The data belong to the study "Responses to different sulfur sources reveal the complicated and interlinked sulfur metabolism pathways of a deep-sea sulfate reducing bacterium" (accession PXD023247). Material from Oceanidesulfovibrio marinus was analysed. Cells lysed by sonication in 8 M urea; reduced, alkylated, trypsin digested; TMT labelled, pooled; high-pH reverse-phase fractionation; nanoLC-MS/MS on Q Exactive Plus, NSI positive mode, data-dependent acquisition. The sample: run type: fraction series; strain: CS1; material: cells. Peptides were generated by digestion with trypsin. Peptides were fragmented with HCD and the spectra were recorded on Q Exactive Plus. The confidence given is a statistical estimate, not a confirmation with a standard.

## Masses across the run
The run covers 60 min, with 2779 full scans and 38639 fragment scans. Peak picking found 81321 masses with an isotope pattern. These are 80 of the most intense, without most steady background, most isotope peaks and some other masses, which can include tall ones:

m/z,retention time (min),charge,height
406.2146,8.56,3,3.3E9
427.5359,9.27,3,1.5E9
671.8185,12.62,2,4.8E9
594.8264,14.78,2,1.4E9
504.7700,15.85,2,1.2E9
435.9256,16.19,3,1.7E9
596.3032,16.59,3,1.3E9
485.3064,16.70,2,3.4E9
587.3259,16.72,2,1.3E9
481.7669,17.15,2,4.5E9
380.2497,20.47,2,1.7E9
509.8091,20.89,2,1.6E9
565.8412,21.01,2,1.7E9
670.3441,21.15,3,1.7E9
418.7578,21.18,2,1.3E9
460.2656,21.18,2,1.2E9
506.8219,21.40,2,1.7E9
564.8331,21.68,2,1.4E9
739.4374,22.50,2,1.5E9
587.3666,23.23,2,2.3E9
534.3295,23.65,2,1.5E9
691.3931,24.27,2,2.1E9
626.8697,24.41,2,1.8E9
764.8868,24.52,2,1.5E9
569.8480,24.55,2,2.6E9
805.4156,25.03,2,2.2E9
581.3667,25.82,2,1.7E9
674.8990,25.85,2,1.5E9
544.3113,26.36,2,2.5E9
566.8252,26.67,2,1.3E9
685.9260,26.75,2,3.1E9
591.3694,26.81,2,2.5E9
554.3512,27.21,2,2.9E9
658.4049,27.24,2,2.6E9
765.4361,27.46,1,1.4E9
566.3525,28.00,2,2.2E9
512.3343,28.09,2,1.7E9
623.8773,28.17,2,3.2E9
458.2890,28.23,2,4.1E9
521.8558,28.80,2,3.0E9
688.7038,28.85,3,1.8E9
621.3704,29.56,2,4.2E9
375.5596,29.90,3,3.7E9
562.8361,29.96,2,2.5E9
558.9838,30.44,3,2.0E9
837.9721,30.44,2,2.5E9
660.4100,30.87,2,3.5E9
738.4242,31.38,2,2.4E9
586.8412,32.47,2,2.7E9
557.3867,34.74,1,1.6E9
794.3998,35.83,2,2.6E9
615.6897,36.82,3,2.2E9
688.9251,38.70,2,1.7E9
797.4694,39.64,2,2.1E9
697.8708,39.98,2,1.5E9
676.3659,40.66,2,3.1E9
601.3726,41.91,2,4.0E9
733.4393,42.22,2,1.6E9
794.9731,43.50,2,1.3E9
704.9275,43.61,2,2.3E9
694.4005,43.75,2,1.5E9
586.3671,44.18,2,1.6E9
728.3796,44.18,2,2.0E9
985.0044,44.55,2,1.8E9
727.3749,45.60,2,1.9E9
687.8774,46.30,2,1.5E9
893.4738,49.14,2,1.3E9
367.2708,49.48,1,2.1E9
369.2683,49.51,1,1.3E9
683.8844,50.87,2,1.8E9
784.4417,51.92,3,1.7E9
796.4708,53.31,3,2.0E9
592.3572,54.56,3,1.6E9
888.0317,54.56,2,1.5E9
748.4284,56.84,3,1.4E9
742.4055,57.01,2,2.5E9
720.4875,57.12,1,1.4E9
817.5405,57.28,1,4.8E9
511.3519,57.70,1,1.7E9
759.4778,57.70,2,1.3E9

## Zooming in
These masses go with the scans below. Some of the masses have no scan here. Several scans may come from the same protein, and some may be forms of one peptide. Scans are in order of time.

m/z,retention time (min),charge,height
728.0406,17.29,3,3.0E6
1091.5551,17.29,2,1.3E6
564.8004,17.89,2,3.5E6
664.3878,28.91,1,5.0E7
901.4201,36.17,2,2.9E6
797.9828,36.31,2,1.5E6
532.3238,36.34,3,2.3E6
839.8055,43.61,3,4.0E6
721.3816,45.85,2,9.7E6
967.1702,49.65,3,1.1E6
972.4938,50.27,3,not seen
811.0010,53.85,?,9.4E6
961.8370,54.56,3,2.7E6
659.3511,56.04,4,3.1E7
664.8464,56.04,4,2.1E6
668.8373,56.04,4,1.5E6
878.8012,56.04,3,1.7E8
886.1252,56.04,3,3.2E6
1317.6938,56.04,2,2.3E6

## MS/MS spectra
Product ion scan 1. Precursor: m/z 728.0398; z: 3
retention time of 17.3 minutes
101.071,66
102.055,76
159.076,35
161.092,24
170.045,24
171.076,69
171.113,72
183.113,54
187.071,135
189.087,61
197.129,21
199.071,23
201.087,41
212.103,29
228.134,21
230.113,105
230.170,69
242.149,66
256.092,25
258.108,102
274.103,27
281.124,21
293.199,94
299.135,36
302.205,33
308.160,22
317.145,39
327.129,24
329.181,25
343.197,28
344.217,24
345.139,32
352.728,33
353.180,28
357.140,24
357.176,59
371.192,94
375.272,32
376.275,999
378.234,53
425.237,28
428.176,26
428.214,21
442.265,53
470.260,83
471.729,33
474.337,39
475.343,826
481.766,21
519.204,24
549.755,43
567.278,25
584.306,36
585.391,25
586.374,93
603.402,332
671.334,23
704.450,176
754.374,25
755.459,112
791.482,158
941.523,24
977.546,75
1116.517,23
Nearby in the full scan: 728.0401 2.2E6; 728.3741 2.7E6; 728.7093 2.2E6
Sequence: LGAEVNSTTSSSAGESTQVK(tmt)
Match confidence: 99%
From: Phosphoenolpyruvate synthase (DQK91_06945, A0A6P1ZK04)
Fragment ions:
mz,ion
101.071,imm(Q)
102.055,imm(E)
159.076,internal-SA
161.092,internal-ST-CO
171.076,internal-ST-H2O
171.113,b2
187.071,internal-GE
189.087,internal-ST
201.087,internal-AE
212.103,internal-TQ-H2O
228.134,internal-QV
230.113,internal-TQ
230.170,tag ion
242.149,b3
256.092,internal-GES-H2O
258.108,internal-GAE
274.103,internal-GES
299.135,internal-STQ-H2O
302.205,y3 2+
317.145,internal-STQ
329.181,internal-TQV
343.197,a4
344.217,y4-NH3 2+
345.139,internal-SAGE
352.728,y4 2+
353.180,b4-H2O
357.176,internal-GAEV
371.192,b4
376.275,y1
442.265,a5
470.260,b5
475.343,y2
567.278,b6-NH3
584.306,b6
585.391,y3-H2O
586.374,y3-NH3
603.402,y3
671.334,b7
704.450,y4
754.374,b8-H2O
791.482,y5
977.546,y7
1116.517,b12-H2O

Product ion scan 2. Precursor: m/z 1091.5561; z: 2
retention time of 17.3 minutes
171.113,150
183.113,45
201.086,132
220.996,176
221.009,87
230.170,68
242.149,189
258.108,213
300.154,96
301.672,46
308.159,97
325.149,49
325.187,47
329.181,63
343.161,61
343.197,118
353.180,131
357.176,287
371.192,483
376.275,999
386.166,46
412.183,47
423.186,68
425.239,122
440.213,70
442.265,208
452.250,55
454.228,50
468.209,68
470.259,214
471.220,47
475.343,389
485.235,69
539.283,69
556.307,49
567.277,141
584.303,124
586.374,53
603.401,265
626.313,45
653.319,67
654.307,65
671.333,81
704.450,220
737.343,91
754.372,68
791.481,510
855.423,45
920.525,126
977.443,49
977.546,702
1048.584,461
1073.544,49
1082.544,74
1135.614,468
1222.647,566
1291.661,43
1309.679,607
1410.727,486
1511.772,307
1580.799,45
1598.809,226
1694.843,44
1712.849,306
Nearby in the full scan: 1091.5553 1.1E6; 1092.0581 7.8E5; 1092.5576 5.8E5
Same neutral mass as scan 1, in a different charge state and at about the same time. Recurring here: scan 1's b6, b7, y1, y2, y3, y4, y5 and y7.
Sequence: LGAEVNSTTSSSAGESTQVK(tmt)
Match confidence: 99%
From: Phosphoenolpyruvate synthase (DQK91_06945, A0A6P1ZK04)
Fragment ions:
mz,ion
171.113,b2
201.086,internal-AE
230.170,tag ion
242.149,b3
258.108,internal-GAE
300.154,internal-AEV
325.149,internal-EVN-H2O
329.181,internal-TQV
343.161,internal-EVN
343.197,a4
353.180,b4-H2O
357.176,internal-GAEV
371.192,b4
376.275,y1
442.265,a5
452.250,b5-H2O
470.259,b5
475.343,y2
556.307,a6
567.277,b6-NH3
584.303,b6
586.374,y3-NH3
603.401,y3
653.319,b7-H2O
654.307,b7-NH3
671.333,b7
704.450,y4
754.372,b8-H2O
791.481,y5
855.423,b9-H2O
920.525,y6
977.546,y7
1048.584,y8
1082.544,precursor-H2O 2+
1135.614,y9
1222.647,y10
1291.661,y11-H2O
1309.679,y11
1410.727,y12
1511.772,y13
1580.799,y14-H2O
1598.809,y14
1694.843,y15-H2O
1712.849,y15

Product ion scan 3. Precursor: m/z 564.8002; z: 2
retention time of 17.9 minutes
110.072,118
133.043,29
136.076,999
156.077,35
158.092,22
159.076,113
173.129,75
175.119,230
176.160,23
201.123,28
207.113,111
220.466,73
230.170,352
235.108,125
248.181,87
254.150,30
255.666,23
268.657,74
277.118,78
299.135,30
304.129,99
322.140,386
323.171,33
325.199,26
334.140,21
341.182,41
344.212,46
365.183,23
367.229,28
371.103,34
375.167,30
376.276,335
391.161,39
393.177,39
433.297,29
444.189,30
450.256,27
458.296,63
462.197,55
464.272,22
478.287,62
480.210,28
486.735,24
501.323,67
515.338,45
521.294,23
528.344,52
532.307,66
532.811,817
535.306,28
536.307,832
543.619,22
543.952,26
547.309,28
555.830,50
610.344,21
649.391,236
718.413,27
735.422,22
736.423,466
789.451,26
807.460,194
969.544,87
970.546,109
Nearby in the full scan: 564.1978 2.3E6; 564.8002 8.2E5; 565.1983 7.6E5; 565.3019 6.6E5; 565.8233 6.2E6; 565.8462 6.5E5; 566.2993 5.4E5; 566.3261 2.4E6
Sequence: SAYASIC(cam)K(tmt)
Match confidence: 99%
From: Phosphoenolpyruvate synthase (DQK91_06945, A0A6P1ZK04)
Fragment ions:
mz,ion
133.043,imm(C(cam))
136.076,imm(Y)
159.076,b2
173.129,internal-SI-CO
201.123,internal-SI
207.113,internal-AY-CO
230.170,tag ion
235.108,internal-AY
304.129,b3-H2O
322.140,b3
365.183,a4
375.167,b4-H2O
376.276,y1
393.177,b4
462.197,b5-H2O
480.210,b5
536.307,y2
649.391,y3
718.413,y4-H2O
736.423,y4
789.451,y5-H2O
807.460,y5

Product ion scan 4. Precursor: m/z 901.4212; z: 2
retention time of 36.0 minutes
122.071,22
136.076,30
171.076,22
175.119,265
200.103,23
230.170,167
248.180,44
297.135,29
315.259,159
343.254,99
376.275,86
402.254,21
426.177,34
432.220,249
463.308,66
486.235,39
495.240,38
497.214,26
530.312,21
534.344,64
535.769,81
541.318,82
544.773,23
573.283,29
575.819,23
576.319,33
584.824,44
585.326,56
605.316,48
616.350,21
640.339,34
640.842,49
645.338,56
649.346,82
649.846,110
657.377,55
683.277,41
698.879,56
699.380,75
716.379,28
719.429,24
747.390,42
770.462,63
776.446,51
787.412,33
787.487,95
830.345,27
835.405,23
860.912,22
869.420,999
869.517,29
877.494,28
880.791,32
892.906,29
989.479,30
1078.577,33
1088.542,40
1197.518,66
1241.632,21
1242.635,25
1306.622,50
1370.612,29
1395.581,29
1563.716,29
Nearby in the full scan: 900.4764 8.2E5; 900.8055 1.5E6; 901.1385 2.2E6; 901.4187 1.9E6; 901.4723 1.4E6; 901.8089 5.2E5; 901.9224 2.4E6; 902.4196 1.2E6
Sequence: (tmt)-IM(ox)DTEFC(cam)IDAADR
Match confidence: 50%
Alternatives: anything else, probability 50%
From: Phosphoenolpyruvate synthase (DQK91_06945, A0A6P1ZK04), if the peptide is right
Fragment ions:
mz,ion
175.119,y1
230.170,tag ion
315.259,a1
343.254,b1
432.220,y4
541.318,b3-CH4SO
605.316,b3
835.405,b5
869.420,precursor-CH4SO 2+
892.906,precursor-NH3 2+
1197.518,y10
1306.622,b9-CH4SO
1370.612,b9
1395.581,y12-CH4SO
1563.716,b12-CH4SO

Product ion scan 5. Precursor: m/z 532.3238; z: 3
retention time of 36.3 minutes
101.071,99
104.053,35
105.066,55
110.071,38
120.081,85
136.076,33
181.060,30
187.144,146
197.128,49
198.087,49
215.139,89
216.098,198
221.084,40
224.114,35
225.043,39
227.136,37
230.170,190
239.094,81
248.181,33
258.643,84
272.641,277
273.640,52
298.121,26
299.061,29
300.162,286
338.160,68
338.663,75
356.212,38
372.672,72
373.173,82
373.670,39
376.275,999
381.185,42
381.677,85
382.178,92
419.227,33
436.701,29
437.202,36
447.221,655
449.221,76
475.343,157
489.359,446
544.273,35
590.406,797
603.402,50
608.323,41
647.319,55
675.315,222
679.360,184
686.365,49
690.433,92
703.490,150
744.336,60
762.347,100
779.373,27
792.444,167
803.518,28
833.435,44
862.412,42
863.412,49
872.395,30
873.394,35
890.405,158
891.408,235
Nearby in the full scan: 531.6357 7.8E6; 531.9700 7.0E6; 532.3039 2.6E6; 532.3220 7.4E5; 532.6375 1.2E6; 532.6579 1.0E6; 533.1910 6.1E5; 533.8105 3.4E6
Sequence: (tmt)-YNTAIISQVK(tmt)
Match confidence: 99%
From: Phosphoenolpyruvate synthase (DQK91_06945, A0A6P1ZK04)
Fragment ions:
mz,ion
101.071,imm(Q)
136.076,imm(Y)
230.170,tag ion
376.275,y1
475.343,y2
603.402,y3
608.323,b3
679.360,b4
690.433,y4
792.444,b5
803.518,y5

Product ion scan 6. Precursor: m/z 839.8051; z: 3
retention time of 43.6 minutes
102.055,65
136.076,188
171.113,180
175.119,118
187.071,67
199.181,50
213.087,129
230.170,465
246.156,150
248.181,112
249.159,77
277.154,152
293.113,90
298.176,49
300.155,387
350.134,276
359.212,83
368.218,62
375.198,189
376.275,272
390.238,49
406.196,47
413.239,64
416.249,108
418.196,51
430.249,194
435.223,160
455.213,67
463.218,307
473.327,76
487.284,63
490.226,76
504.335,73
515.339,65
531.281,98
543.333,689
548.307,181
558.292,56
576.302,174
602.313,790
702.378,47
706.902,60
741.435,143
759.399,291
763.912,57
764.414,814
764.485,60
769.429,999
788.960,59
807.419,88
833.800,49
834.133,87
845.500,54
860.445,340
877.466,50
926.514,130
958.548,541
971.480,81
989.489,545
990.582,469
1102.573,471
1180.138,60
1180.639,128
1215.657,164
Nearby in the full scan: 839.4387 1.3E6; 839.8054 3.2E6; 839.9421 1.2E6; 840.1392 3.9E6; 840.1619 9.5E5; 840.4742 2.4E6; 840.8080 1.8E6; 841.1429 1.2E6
Sequence: (tmt)-WADPEINK(tmt)DPEFLQK(tmt)
Match confidence: 99%
From: Phosphoenolpyruvate synthase (DQK91_06945, A0A6P1ZK04)
Fragment ions:
mz,ion
102.055,imm(E)
230.170,tag ion
376.275,y1
416.249,b1
455.213,internal-DPEI
487.284,b2
504.335,y2
602.313,b3
706.902,b8 2+
764.414,b9 2+
764.485,y4
788.960,y9 2+
833.800,precursor-H2O 3+
834.133,precursor-NH3 3+
845.500,y10 2+
877.466,b11 2+
926.514,internal-PEINK(tmt)D
958.548,y12 2+
990.582,y6

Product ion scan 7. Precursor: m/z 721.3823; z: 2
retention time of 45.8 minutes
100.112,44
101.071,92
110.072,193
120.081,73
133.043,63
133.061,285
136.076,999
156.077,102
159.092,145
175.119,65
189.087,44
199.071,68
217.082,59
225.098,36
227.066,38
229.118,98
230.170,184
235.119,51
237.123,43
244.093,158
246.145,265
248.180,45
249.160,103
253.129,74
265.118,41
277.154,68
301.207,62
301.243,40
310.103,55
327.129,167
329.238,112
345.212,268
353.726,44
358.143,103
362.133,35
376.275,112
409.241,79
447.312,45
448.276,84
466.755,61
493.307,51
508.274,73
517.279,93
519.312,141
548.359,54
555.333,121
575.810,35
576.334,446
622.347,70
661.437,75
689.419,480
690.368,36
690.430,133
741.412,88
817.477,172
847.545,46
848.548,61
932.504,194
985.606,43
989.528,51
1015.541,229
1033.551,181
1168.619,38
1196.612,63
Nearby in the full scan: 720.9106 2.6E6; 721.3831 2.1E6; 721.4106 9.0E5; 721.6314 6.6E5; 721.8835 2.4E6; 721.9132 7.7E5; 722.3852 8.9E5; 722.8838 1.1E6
Sequence: (tmt)-AFAGLQDTYLN
Match confidence: 99%
From: Phosphoenolpyruvate synthase (DQK91_06945, A0A6P1ZK04)
Fragment ions:
mz,ion
101.071,imm(Q)
120.081,imm(F)
133.061,y1
136.076,imm(Y)
189.087,internal-DT-CO
199.071,internal-DT-H2O
217.082,internal-DT
229.118,y2-NH3
230.170,tag ion
237.123,internal-TY-CO
244.093,internal-QD
246.145,y2
249.160,internal-YL-CO
265.118,internal-TY
277.154,internal-YL
301.207,b1
448.276,b2
519.312,b3
576.334,b4
689.419,b5
817.477,b6
932.504,b7
1015.541,b8-H2O
1033.551,b8
1168.619,a9
1196.612,b9

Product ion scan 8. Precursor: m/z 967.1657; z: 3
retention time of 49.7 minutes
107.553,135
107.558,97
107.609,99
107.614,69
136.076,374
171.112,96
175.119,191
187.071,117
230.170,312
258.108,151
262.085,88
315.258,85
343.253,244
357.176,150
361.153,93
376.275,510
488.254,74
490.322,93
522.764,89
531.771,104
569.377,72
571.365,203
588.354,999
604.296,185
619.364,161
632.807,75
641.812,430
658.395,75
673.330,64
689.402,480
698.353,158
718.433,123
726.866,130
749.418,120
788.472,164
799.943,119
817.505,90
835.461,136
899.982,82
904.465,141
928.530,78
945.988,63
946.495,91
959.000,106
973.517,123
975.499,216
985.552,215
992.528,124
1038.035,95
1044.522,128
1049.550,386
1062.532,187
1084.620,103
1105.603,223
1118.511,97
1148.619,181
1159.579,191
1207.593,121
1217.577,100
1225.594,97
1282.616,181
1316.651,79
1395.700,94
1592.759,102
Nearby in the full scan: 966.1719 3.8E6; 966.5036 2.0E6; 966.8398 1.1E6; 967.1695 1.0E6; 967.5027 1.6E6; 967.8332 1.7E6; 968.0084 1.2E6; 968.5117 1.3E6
Sequence: (tmt)-ELVSMDASYGLGEAVVGGM(ox)VTPDK(tmt)
Match confidence: 95%
From: Phosphoenolpyruvate synthase (DQK91_06945, A0A6P1ZK04)
Fragment ions:
mz,ion
136.076,imm(Y)
171.112,internal-GL
187.071,internal-DA
230.170,tag ion
258.108,internal-GEA
262.085,internal-GGM(ox)
357.176,internal-GLGE
361.153,internal-VGGM(ox)
376.275,y1
488.254,y7-NH3 2+
571.365,b3
588.354,y3
658.395,b4
689.402,y4
788.472,y5
904.465,b6
928.530,y7-CH4SO
975.499,b7
985.552,y8-CH4SO
992.528,y7
1044.522,b8-H2O
1049.550,y8
1062.532,b8
1084.620,y9-CH4SO
1148.619,y9
1207.593,b9-H2O
1225.594,b9
1282.616,b10
1395.700,b11
Another precursor seems to contribute: (tmt)-LFEVVTTNETSFYR, 2+, precursor 968.01. Ions: y1 175.119, b2 490.322, b3 619.364, y5 673.330, b4 718.433, b5 817.505, y9 1118.511, y10 1217.577, y11 1316.651, y13 1592.759

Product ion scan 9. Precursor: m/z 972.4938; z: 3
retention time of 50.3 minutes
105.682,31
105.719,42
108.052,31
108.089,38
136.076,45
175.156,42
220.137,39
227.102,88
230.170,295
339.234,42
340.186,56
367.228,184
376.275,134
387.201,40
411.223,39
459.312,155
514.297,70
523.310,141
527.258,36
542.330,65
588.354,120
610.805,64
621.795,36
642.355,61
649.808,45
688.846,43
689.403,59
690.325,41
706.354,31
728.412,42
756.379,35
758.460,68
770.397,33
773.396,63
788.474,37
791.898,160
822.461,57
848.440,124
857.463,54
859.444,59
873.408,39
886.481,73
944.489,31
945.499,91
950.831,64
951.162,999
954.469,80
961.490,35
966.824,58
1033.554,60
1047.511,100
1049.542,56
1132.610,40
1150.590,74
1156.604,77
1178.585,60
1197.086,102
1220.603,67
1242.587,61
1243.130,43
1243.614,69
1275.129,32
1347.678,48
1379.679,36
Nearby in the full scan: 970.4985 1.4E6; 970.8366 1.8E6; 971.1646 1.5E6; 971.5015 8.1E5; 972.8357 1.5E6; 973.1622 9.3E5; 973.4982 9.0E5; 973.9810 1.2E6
Relative to scan 8, the neutral mass is about 15.98 Da heavier. Shared peaks include that scan's y1, y3, y4, y5 and y8.
Sequence: (tmt)-ELVSM(ox)DASYGLGEAVVGGM(ox)VTPDK(tmt)
Match confidence: 60%
Alternatives: anything else, probability 40%
From: Phosphoenolpyruvate synthase (DQK91_06945, A0A6P1ZK04), if the peptide is right
Fragment ions:
mz,ion
136.076,imm(Y)
230.170,tag ion
376.275,y1
588.354,y3
689.403,y4
788.474,y5
951.162,precursor-CH4SO 3+
966.824,precursor-NH3 3+
1047.511,y19-NH3 2+
1049.542,y8

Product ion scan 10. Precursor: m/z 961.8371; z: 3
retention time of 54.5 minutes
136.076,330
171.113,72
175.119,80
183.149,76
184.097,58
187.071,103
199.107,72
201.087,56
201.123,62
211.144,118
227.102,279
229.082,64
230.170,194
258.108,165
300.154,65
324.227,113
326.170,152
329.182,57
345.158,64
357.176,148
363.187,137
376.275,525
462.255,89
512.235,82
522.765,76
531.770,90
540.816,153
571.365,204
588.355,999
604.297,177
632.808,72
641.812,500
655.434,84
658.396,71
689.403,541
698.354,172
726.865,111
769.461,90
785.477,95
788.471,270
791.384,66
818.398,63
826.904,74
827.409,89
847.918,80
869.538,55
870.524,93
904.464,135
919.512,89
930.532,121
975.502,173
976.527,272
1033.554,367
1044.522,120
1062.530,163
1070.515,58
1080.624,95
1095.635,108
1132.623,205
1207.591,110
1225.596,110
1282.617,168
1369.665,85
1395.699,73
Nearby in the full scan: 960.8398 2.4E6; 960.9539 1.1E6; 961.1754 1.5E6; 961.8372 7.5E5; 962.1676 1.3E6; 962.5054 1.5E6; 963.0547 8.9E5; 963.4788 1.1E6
Against scan 8, this peptide measures about 15.99 Da lighter. Shared peaks include scan 8's b8, b9, b10, b11, y1, y3, y4 and y5. Shifted by that mass: that scan's y7 to 976.527, y8 to 1033.554, y9 to 1132.623.
Sequence: (tmt)-ELVSMDASYGLGEAVVGGMVTPDK(tmt)
Match confidence: 99%
From: Phosphoenolpyruvate synthase (DQK91_06945, A0A6P1ZK04)
Fragment ions:
mz,ion
136.076,imm(Y)
171.113,internal-GL
187.071,internal-DA
199.107,internal-TP
201.087,internal-EA
201.123,internal-VT
230.170,tag ion
258.108,internal-GEA
300.154,internal-LGE
345.158,internal-VGGM
357.176,internal-GLGE
376.275,y1
571.365,b3
588.355,y3
658.396,b4
689.403,y4
788.471,y5
904.464,b6
919.512,y6
975.502,b7
976.527,y7
1033.554,y8
1044.522,b8-H2O
1062.530,b8
1132.623,y9
1207.591,b9-H2O
1225.596,b9
1282.617,b10
1395.699,b11

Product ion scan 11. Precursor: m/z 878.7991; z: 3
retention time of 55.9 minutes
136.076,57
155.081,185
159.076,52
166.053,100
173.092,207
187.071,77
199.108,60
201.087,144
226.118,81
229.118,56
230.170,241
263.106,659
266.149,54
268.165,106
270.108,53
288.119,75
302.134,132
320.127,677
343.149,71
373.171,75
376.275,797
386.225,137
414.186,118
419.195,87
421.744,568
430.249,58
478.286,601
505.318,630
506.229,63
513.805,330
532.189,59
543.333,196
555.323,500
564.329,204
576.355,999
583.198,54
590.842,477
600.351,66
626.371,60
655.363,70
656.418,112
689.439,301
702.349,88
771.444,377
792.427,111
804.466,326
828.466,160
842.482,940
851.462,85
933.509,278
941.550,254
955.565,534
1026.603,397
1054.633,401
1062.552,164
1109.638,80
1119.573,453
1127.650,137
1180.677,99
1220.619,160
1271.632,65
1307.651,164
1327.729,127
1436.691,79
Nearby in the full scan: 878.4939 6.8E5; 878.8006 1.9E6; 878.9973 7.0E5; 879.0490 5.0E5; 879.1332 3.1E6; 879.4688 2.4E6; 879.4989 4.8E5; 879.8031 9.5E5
Sequence: (tmt)-EAILDAIATAESTGEEDIAEK(tmt)
Match confidence: 99%
From: Phosphoenolpyruvate synthase (DQK91_06945, A0A6P1ZK04)
Fragment ions:
mz,ion
155.081,internal-AT-H2O
159.076,internal-TG
173.092,internal-AT
187.071,internal-DA
201.087,internal-AE
229.118,internal-LD
230.170,tag ion
270.108,internal-AES-H2O
288.119,internal-AES
302.134,internal-TAE
373.171,internal-ATAE
376.275,y1
430.249,b2
505.318,y2
543.333,b3
576.355,y3
656.418,b4
689.439,y4
771.444,b5
804.466,y5
842.482,b6
933.509,y6
955.565,b7
1026.603,b8
1062.552,y7
1109.638,b9-H2O
1119.573,y8
1127.650,b9
1180.677,b10-H2O
1220.619,y9
1307.651,y10
1327.729,b11
1436.691,y11

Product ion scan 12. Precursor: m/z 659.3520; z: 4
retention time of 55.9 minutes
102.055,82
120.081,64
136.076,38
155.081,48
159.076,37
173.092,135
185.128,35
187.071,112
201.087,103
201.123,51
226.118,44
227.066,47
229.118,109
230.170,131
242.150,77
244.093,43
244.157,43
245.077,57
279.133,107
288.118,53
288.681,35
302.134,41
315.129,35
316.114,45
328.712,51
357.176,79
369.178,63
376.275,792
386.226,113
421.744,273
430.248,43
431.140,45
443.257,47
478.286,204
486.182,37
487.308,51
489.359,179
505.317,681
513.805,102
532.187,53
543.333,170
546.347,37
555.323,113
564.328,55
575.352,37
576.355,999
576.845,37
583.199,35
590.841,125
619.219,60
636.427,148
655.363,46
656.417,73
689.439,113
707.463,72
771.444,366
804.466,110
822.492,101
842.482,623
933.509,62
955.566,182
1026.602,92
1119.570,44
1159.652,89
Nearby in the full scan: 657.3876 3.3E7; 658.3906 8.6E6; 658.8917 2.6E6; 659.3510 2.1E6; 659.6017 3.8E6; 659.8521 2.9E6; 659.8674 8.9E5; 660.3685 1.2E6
Same neutral mass as scan 11, in a different charge state and at about the same time. Recurring here: that scan's b8, y1, y2, y3, y4, y5, y6 and y8.
Sequence: (tmt)-EAILDAIATAESTGEEDIAEK(tmt)
Match confidence: 99%
From: Phosphoenolpyruvate synthase (DQK91_06945, A0A6P1ZK04)
Fragment ions:
mz,ion
102.055,imm(E)
155.081,internal-AT-H2O
159.076,internal-TG
173.092,internal-AT
185.128,internal-AI
187.071,internal-DA
201.087,internal-AE
201.123,internal-LD-CO
227.066,internal-ED-H2O
229.118,internal-LD
230.170,tag ion
244.157,y2-H2O 2+
245.077,internal-ED
288.118,internal-AES
288.681,y3 2+
302.134,internal-TAE
316.114,internal-GEE
376.275,y1
430.248,b2
431.140,internal-GEED
487.308,y2-H2O
505.317,y2
543.333,b3
576.355,y3
656.417,b4
689.439,y4
771.444,b5
804.466,y5
842.482,b6
933.509,y6
955.566,b7
1026.602,b8
1119.570,y8

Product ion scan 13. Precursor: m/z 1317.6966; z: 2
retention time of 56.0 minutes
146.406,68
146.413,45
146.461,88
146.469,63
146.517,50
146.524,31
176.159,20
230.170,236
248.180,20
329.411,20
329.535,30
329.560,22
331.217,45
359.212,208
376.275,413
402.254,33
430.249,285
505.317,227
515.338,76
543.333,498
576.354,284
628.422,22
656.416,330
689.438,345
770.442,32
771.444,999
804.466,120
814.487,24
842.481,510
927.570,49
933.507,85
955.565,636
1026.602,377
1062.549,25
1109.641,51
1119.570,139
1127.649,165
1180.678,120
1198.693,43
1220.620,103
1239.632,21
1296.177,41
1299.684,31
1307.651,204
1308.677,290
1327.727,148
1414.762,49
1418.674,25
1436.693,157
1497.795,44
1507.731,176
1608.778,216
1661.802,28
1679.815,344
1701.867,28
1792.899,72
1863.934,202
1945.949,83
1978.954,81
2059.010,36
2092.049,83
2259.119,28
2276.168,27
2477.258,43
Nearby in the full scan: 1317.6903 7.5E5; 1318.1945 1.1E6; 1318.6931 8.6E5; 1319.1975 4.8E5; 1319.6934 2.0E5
Same neutral mass as scan 12, in a different charge state and at about the same time. Shared peaks include that scan's b8, y1, y2, y3, y4, y5, y6 and y8.
Sequence: (tmt)-EAILDAIATAESTGEEDIAEK(tmt)
Match confidence: 99%
From: Phosphoenolpyruvate synthase (DQK91_06945, A0A6P1ZK04)
Fragment ions:
mz,ion
230.170,tag ion
331.217,a1
359.212,b1
376.275,y1
402.254,a2
430.249,b2
505.317,y2
515.338,a3
543.333,b3
576.354,y3
628.422,a4
656.416,b4
689.438,y4
771.444,b5
804.466,y5
814.487,a6
842.481,b6
927.570,a7
933.507,y6
955.565,b7
1026.602,b8
1062.549,y7
1109.641,b9-H2O
1119.570,y8
1127.649,b9
1180.678,b10-H2O
1198.693,b10
1220.620,y9
1307.651,y10
1308.677,precursor-H2O 2+
1327.727,b11
1414.762,b12
1418.674,y11-H2O
1436.693,y11
1497.795,b13-H2O
1507.731,y12
1608.778,y13
1661.802,y14-H2O
1679.815,y14
1701.867,b15
1792.899,y15
1863.934,y16
1945.949,b17
1978.954,y17
2059.010,b18
2092.049,y18
2259.119,b20
2276.168,y20

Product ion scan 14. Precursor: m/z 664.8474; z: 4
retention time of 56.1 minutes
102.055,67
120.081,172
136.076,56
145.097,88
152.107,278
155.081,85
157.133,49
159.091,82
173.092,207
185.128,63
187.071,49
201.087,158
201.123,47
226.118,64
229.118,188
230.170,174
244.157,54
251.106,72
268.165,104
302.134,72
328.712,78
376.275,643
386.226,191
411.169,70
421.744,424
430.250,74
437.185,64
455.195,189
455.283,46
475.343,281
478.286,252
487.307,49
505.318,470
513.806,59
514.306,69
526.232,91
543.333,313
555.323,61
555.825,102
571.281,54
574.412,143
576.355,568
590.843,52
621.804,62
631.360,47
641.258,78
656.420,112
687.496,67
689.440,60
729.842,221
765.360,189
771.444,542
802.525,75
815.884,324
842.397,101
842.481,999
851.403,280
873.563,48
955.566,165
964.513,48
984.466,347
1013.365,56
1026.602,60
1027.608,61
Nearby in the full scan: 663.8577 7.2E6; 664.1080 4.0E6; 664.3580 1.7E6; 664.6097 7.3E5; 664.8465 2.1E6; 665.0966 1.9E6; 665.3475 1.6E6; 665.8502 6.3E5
Compared with scan 12, this peptide measures about 21.98 Da heavier. The peaks in common include scan 12's b5, b6, b7, b8, y1, y2, y3 and y4.
Sequence: (tmt)-EAILDAIATAESTGEEDIAEK(tmt) with a sodium ion in place of a proton (+21.982 Da); the site is not settled
Match confidence: 90%
From: Phosphoenolpyruvate synthase (DQK91_06945, A0A6P1ZK04)
Fragment ions:
mz,ion
102.055,imm(E)
145.097,internal-AT-CO
155.081,internal-AT-H2O
157.133,internal-AI-CO
173.092,internal-AT
185.128,internal-AI
187.071,internal-DA
201.087,internal-AE
201.123,internal-LD-CO
229.118,internal-LD
230.170,tag ion
244.157,y2-H2O 2+
302.134,internal-TAE
376.275,y1
430.250,b2
487.307,y2-H2O
505.318,y2
543.333,b3
571.281,y8 2+
576.355,y3
621.804,y9 2+
656.420,b4
689.440,y4
729.842,y11 2+
765.360,y12 2+
771.444,b5
815.884,y13 2+
842.397,y14-H2O 2+
842.481,b6
851.403,y14 2+
955.566,b7
1026.602,b8
1027.608,b8 13C

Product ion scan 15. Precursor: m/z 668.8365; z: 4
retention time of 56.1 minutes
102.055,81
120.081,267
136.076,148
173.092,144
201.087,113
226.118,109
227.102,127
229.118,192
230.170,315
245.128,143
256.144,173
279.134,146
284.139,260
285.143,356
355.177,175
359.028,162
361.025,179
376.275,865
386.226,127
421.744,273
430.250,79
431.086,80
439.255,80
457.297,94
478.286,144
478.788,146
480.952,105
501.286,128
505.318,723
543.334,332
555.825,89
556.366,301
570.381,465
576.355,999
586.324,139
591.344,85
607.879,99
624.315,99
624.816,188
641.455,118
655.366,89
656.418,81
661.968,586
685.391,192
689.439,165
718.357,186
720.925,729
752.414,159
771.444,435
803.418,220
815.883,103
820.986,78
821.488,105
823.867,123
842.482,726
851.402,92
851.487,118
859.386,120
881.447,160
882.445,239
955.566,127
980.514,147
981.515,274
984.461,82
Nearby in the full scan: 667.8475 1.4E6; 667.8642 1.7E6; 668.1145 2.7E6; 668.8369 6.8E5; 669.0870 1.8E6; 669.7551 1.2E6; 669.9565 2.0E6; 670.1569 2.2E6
Relative to scan 12, this peptide measures about 37.94 Da heavier. The peaks in common include that scan's b4, b5, b6, b7, y1, y2, y3 and y4.
Sequence: (tmt)-EAILDAIATAESTGEEDIAEK(tmt) plus a calcium ion in place of two protons (+37.947 Da), site not determined
Match confidence: 90%
From: Phosphoenolpyruvate synthase (DQK91_06945, A0A6P1ZK04)
Fragment ions:
mz,ion
102.055,imm(E)
230.170,tag ion
376.275,y1
430.250,b2
505.318,y2
543.334,b3
576.355,y3
656.418,b4
689.439,y4
771.444,b5
823.867,y13 2+
842.482,b6
859.386,y14 2+
955.566,b7

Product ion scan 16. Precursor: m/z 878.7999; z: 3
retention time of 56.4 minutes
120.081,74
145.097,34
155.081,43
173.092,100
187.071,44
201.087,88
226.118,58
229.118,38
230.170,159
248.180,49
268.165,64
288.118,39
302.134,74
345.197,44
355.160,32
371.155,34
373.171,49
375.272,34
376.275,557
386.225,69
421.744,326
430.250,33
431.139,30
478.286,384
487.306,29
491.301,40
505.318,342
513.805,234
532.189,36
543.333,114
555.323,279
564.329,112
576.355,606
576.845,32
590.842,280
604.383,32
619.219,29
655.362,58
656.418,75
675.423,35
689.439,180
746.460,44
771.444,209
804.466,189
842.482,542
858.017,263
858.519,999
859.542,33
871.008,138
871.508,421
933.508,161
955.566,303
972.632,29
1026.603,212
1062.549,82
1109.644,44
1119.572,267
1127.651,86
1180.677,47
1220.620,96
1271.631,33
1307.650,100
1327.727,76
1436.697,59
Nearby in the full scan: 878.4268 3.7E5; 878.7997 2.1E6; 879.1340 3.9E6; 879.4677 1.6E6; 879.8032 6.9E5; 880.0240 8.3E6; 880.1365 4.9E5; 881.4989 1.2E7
Same neutral mass as scan 13, in a different charge state and at about the same time. Shared peaks include that scan's y4, y5, y6, y7, y8, y9, y10 and y11.
Sequence: (tmt)-EAILDAIATAESTGEEDIAEK(tmt)
Match confidence: 99%
From: Phosphoenolpyruvate synthase (DQK91_06945, A0A6P1ZK04)
Fragment ions:
mz,ion
145.097,internal-AT-CO
155.081,internal-AT-H2O
173.092,internal-AT
187.071,internal-DA
201.087,internal-AE
229.118,internal-LD
230.170,tag ion
288.118,internal-AES
302.134,internal-TAE
373.171,internal-ATAE
376.275,y1
430.250,b2
431.139,internal-GEED
487.306,y2-H2O
505.318,y2
543.333,b3
576.355,y3
656.418,b4
689.439,y4
771.444,b5
804.466,y5
842.482,b6
933.508,y6
955.566,b7
1026.603,b8
1062.549,y7
1109.644,b9-H2O
1119.572,y8
1127.651,b9
1180.677,b10-H2O
1220.620,y9
1307.650,y10
1327.727,b11
1436.697,y11

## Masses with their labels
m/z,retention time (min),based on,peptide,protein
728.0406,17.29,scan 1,LGAEVNSTTSSSAGESTQVK(tmt),Phosphoenolpyruvate synthase (A0A6P1ZK04)
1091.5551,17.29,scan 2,LGAEVNSTTSSSAGESTQVK(tmt),Phosphoenolpyruvate synthase (A0A6P1ZK04)
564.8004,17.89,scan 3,SAYASIC(cam)K(tmt),Phosphoenolpyruvate synthase (A0A6P1ZK04)
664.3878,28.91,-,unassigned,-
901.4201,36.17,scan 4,(tmt)-IM(ox)DTEFC(cam)IDAADR (uncertain),"Phosphoenolpyruvate synthase (A0A6P1ZK04), if the peptide is right"
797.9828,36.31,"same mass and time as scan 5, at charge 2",(tmt)-YNTAIISQVK(tmt),Phosphoenolpyruvate synthase (A0A6P1ZK04)
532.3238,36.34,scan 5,(tmt)-YNTAIISQVK(tmt),Phosphoenolpyruvate synthase (A0A6P1ZK04)
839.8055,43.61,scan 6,(tmt)-WADPEINK(tmt)DPEFLQK(tmt),Phosphoenolpyruvate synthase (A0A6P1ZK04)
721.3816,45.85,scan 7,(tmt)-AFAGLQDTYLN,Phosphoenolpyruvate synthase (A0A6P1ZK04)
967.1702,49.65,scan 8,(tmt)-ELVSMDASYGLGEAVVGGM(ox)VTPDK(tmt),Phosphoenolpyruvate synthase (A0A6P1ZK04)
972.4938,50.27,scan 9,(tmt)-ELVSM(ox)DASYGLGEAVVGGM(ox)VTPDK(tmt) (uncertain),"Phosphoenolpyruvate synthase (A0A6P1ZK04), if the peptide is right"
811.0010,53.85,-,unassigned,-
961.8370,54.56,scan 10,(tmt)-ELVSMDASYGLGEAVVGGMVTPDK(tmt),Phosphoenolpyruvate synthase (A0A6P1ZK04)
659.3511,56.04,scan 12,(tmt)-EAILDAIATAESTGEEDIAEK(tmt),Phosphoenolpyruvate synthase (A0A6P1ZK04)
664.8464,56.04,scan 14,"(tmt)-EAILDAIATAESTGEEDIAEK(tmt) plus a sodium ion in place of a proton (+21.982 Da), site not determined",Phosphoenolpyruvate synthase (A0A6P1ZK04)
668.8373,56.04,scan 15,"(tmt)-EAILDAIATAESTGEEDIAEK(tmt), carrying a calcium ion in place of two protons (+37.947 Da) at an undetermined site",Phosphoenolpyruvate synthase (A0A6P1ZK04)
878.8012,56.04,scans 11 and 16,(tmt)-EAILDAIATAESTGEEDIAEK(tmt),Phosphoenolpyruvate synthase (A0A6P1ZK04)
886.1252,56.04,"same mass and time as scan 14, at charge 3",(tmt)-EAILDAIATAESTGEEDIAEK(tmt) with a sodium ion in place of a proton (+21.982 Da); the site is not settled,Phosphoenolpyruvate synthase (A0A6P1ZK04)
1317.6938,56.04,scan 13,(tmt)-EAILDAIATAESTGEEDIAEK(tmt),Phosphoenolpyruvate synthase (A0A6P1ZK04)

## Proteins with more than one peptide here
- Scans 1, 2, 3, 5, 6, 7, 8, 10, 11, 12, 13, 14, 15 and 16: 7 peptides of Phosphoenolpyruvate synthase (DQK91_06945, A0A6P1ZK04). These scans cover residues 58-67, 109-123, 128-147, 195-202, 226-236, 265-285 and 329-352 of its 1201 residues. Scans 4 and 9 may belong here too.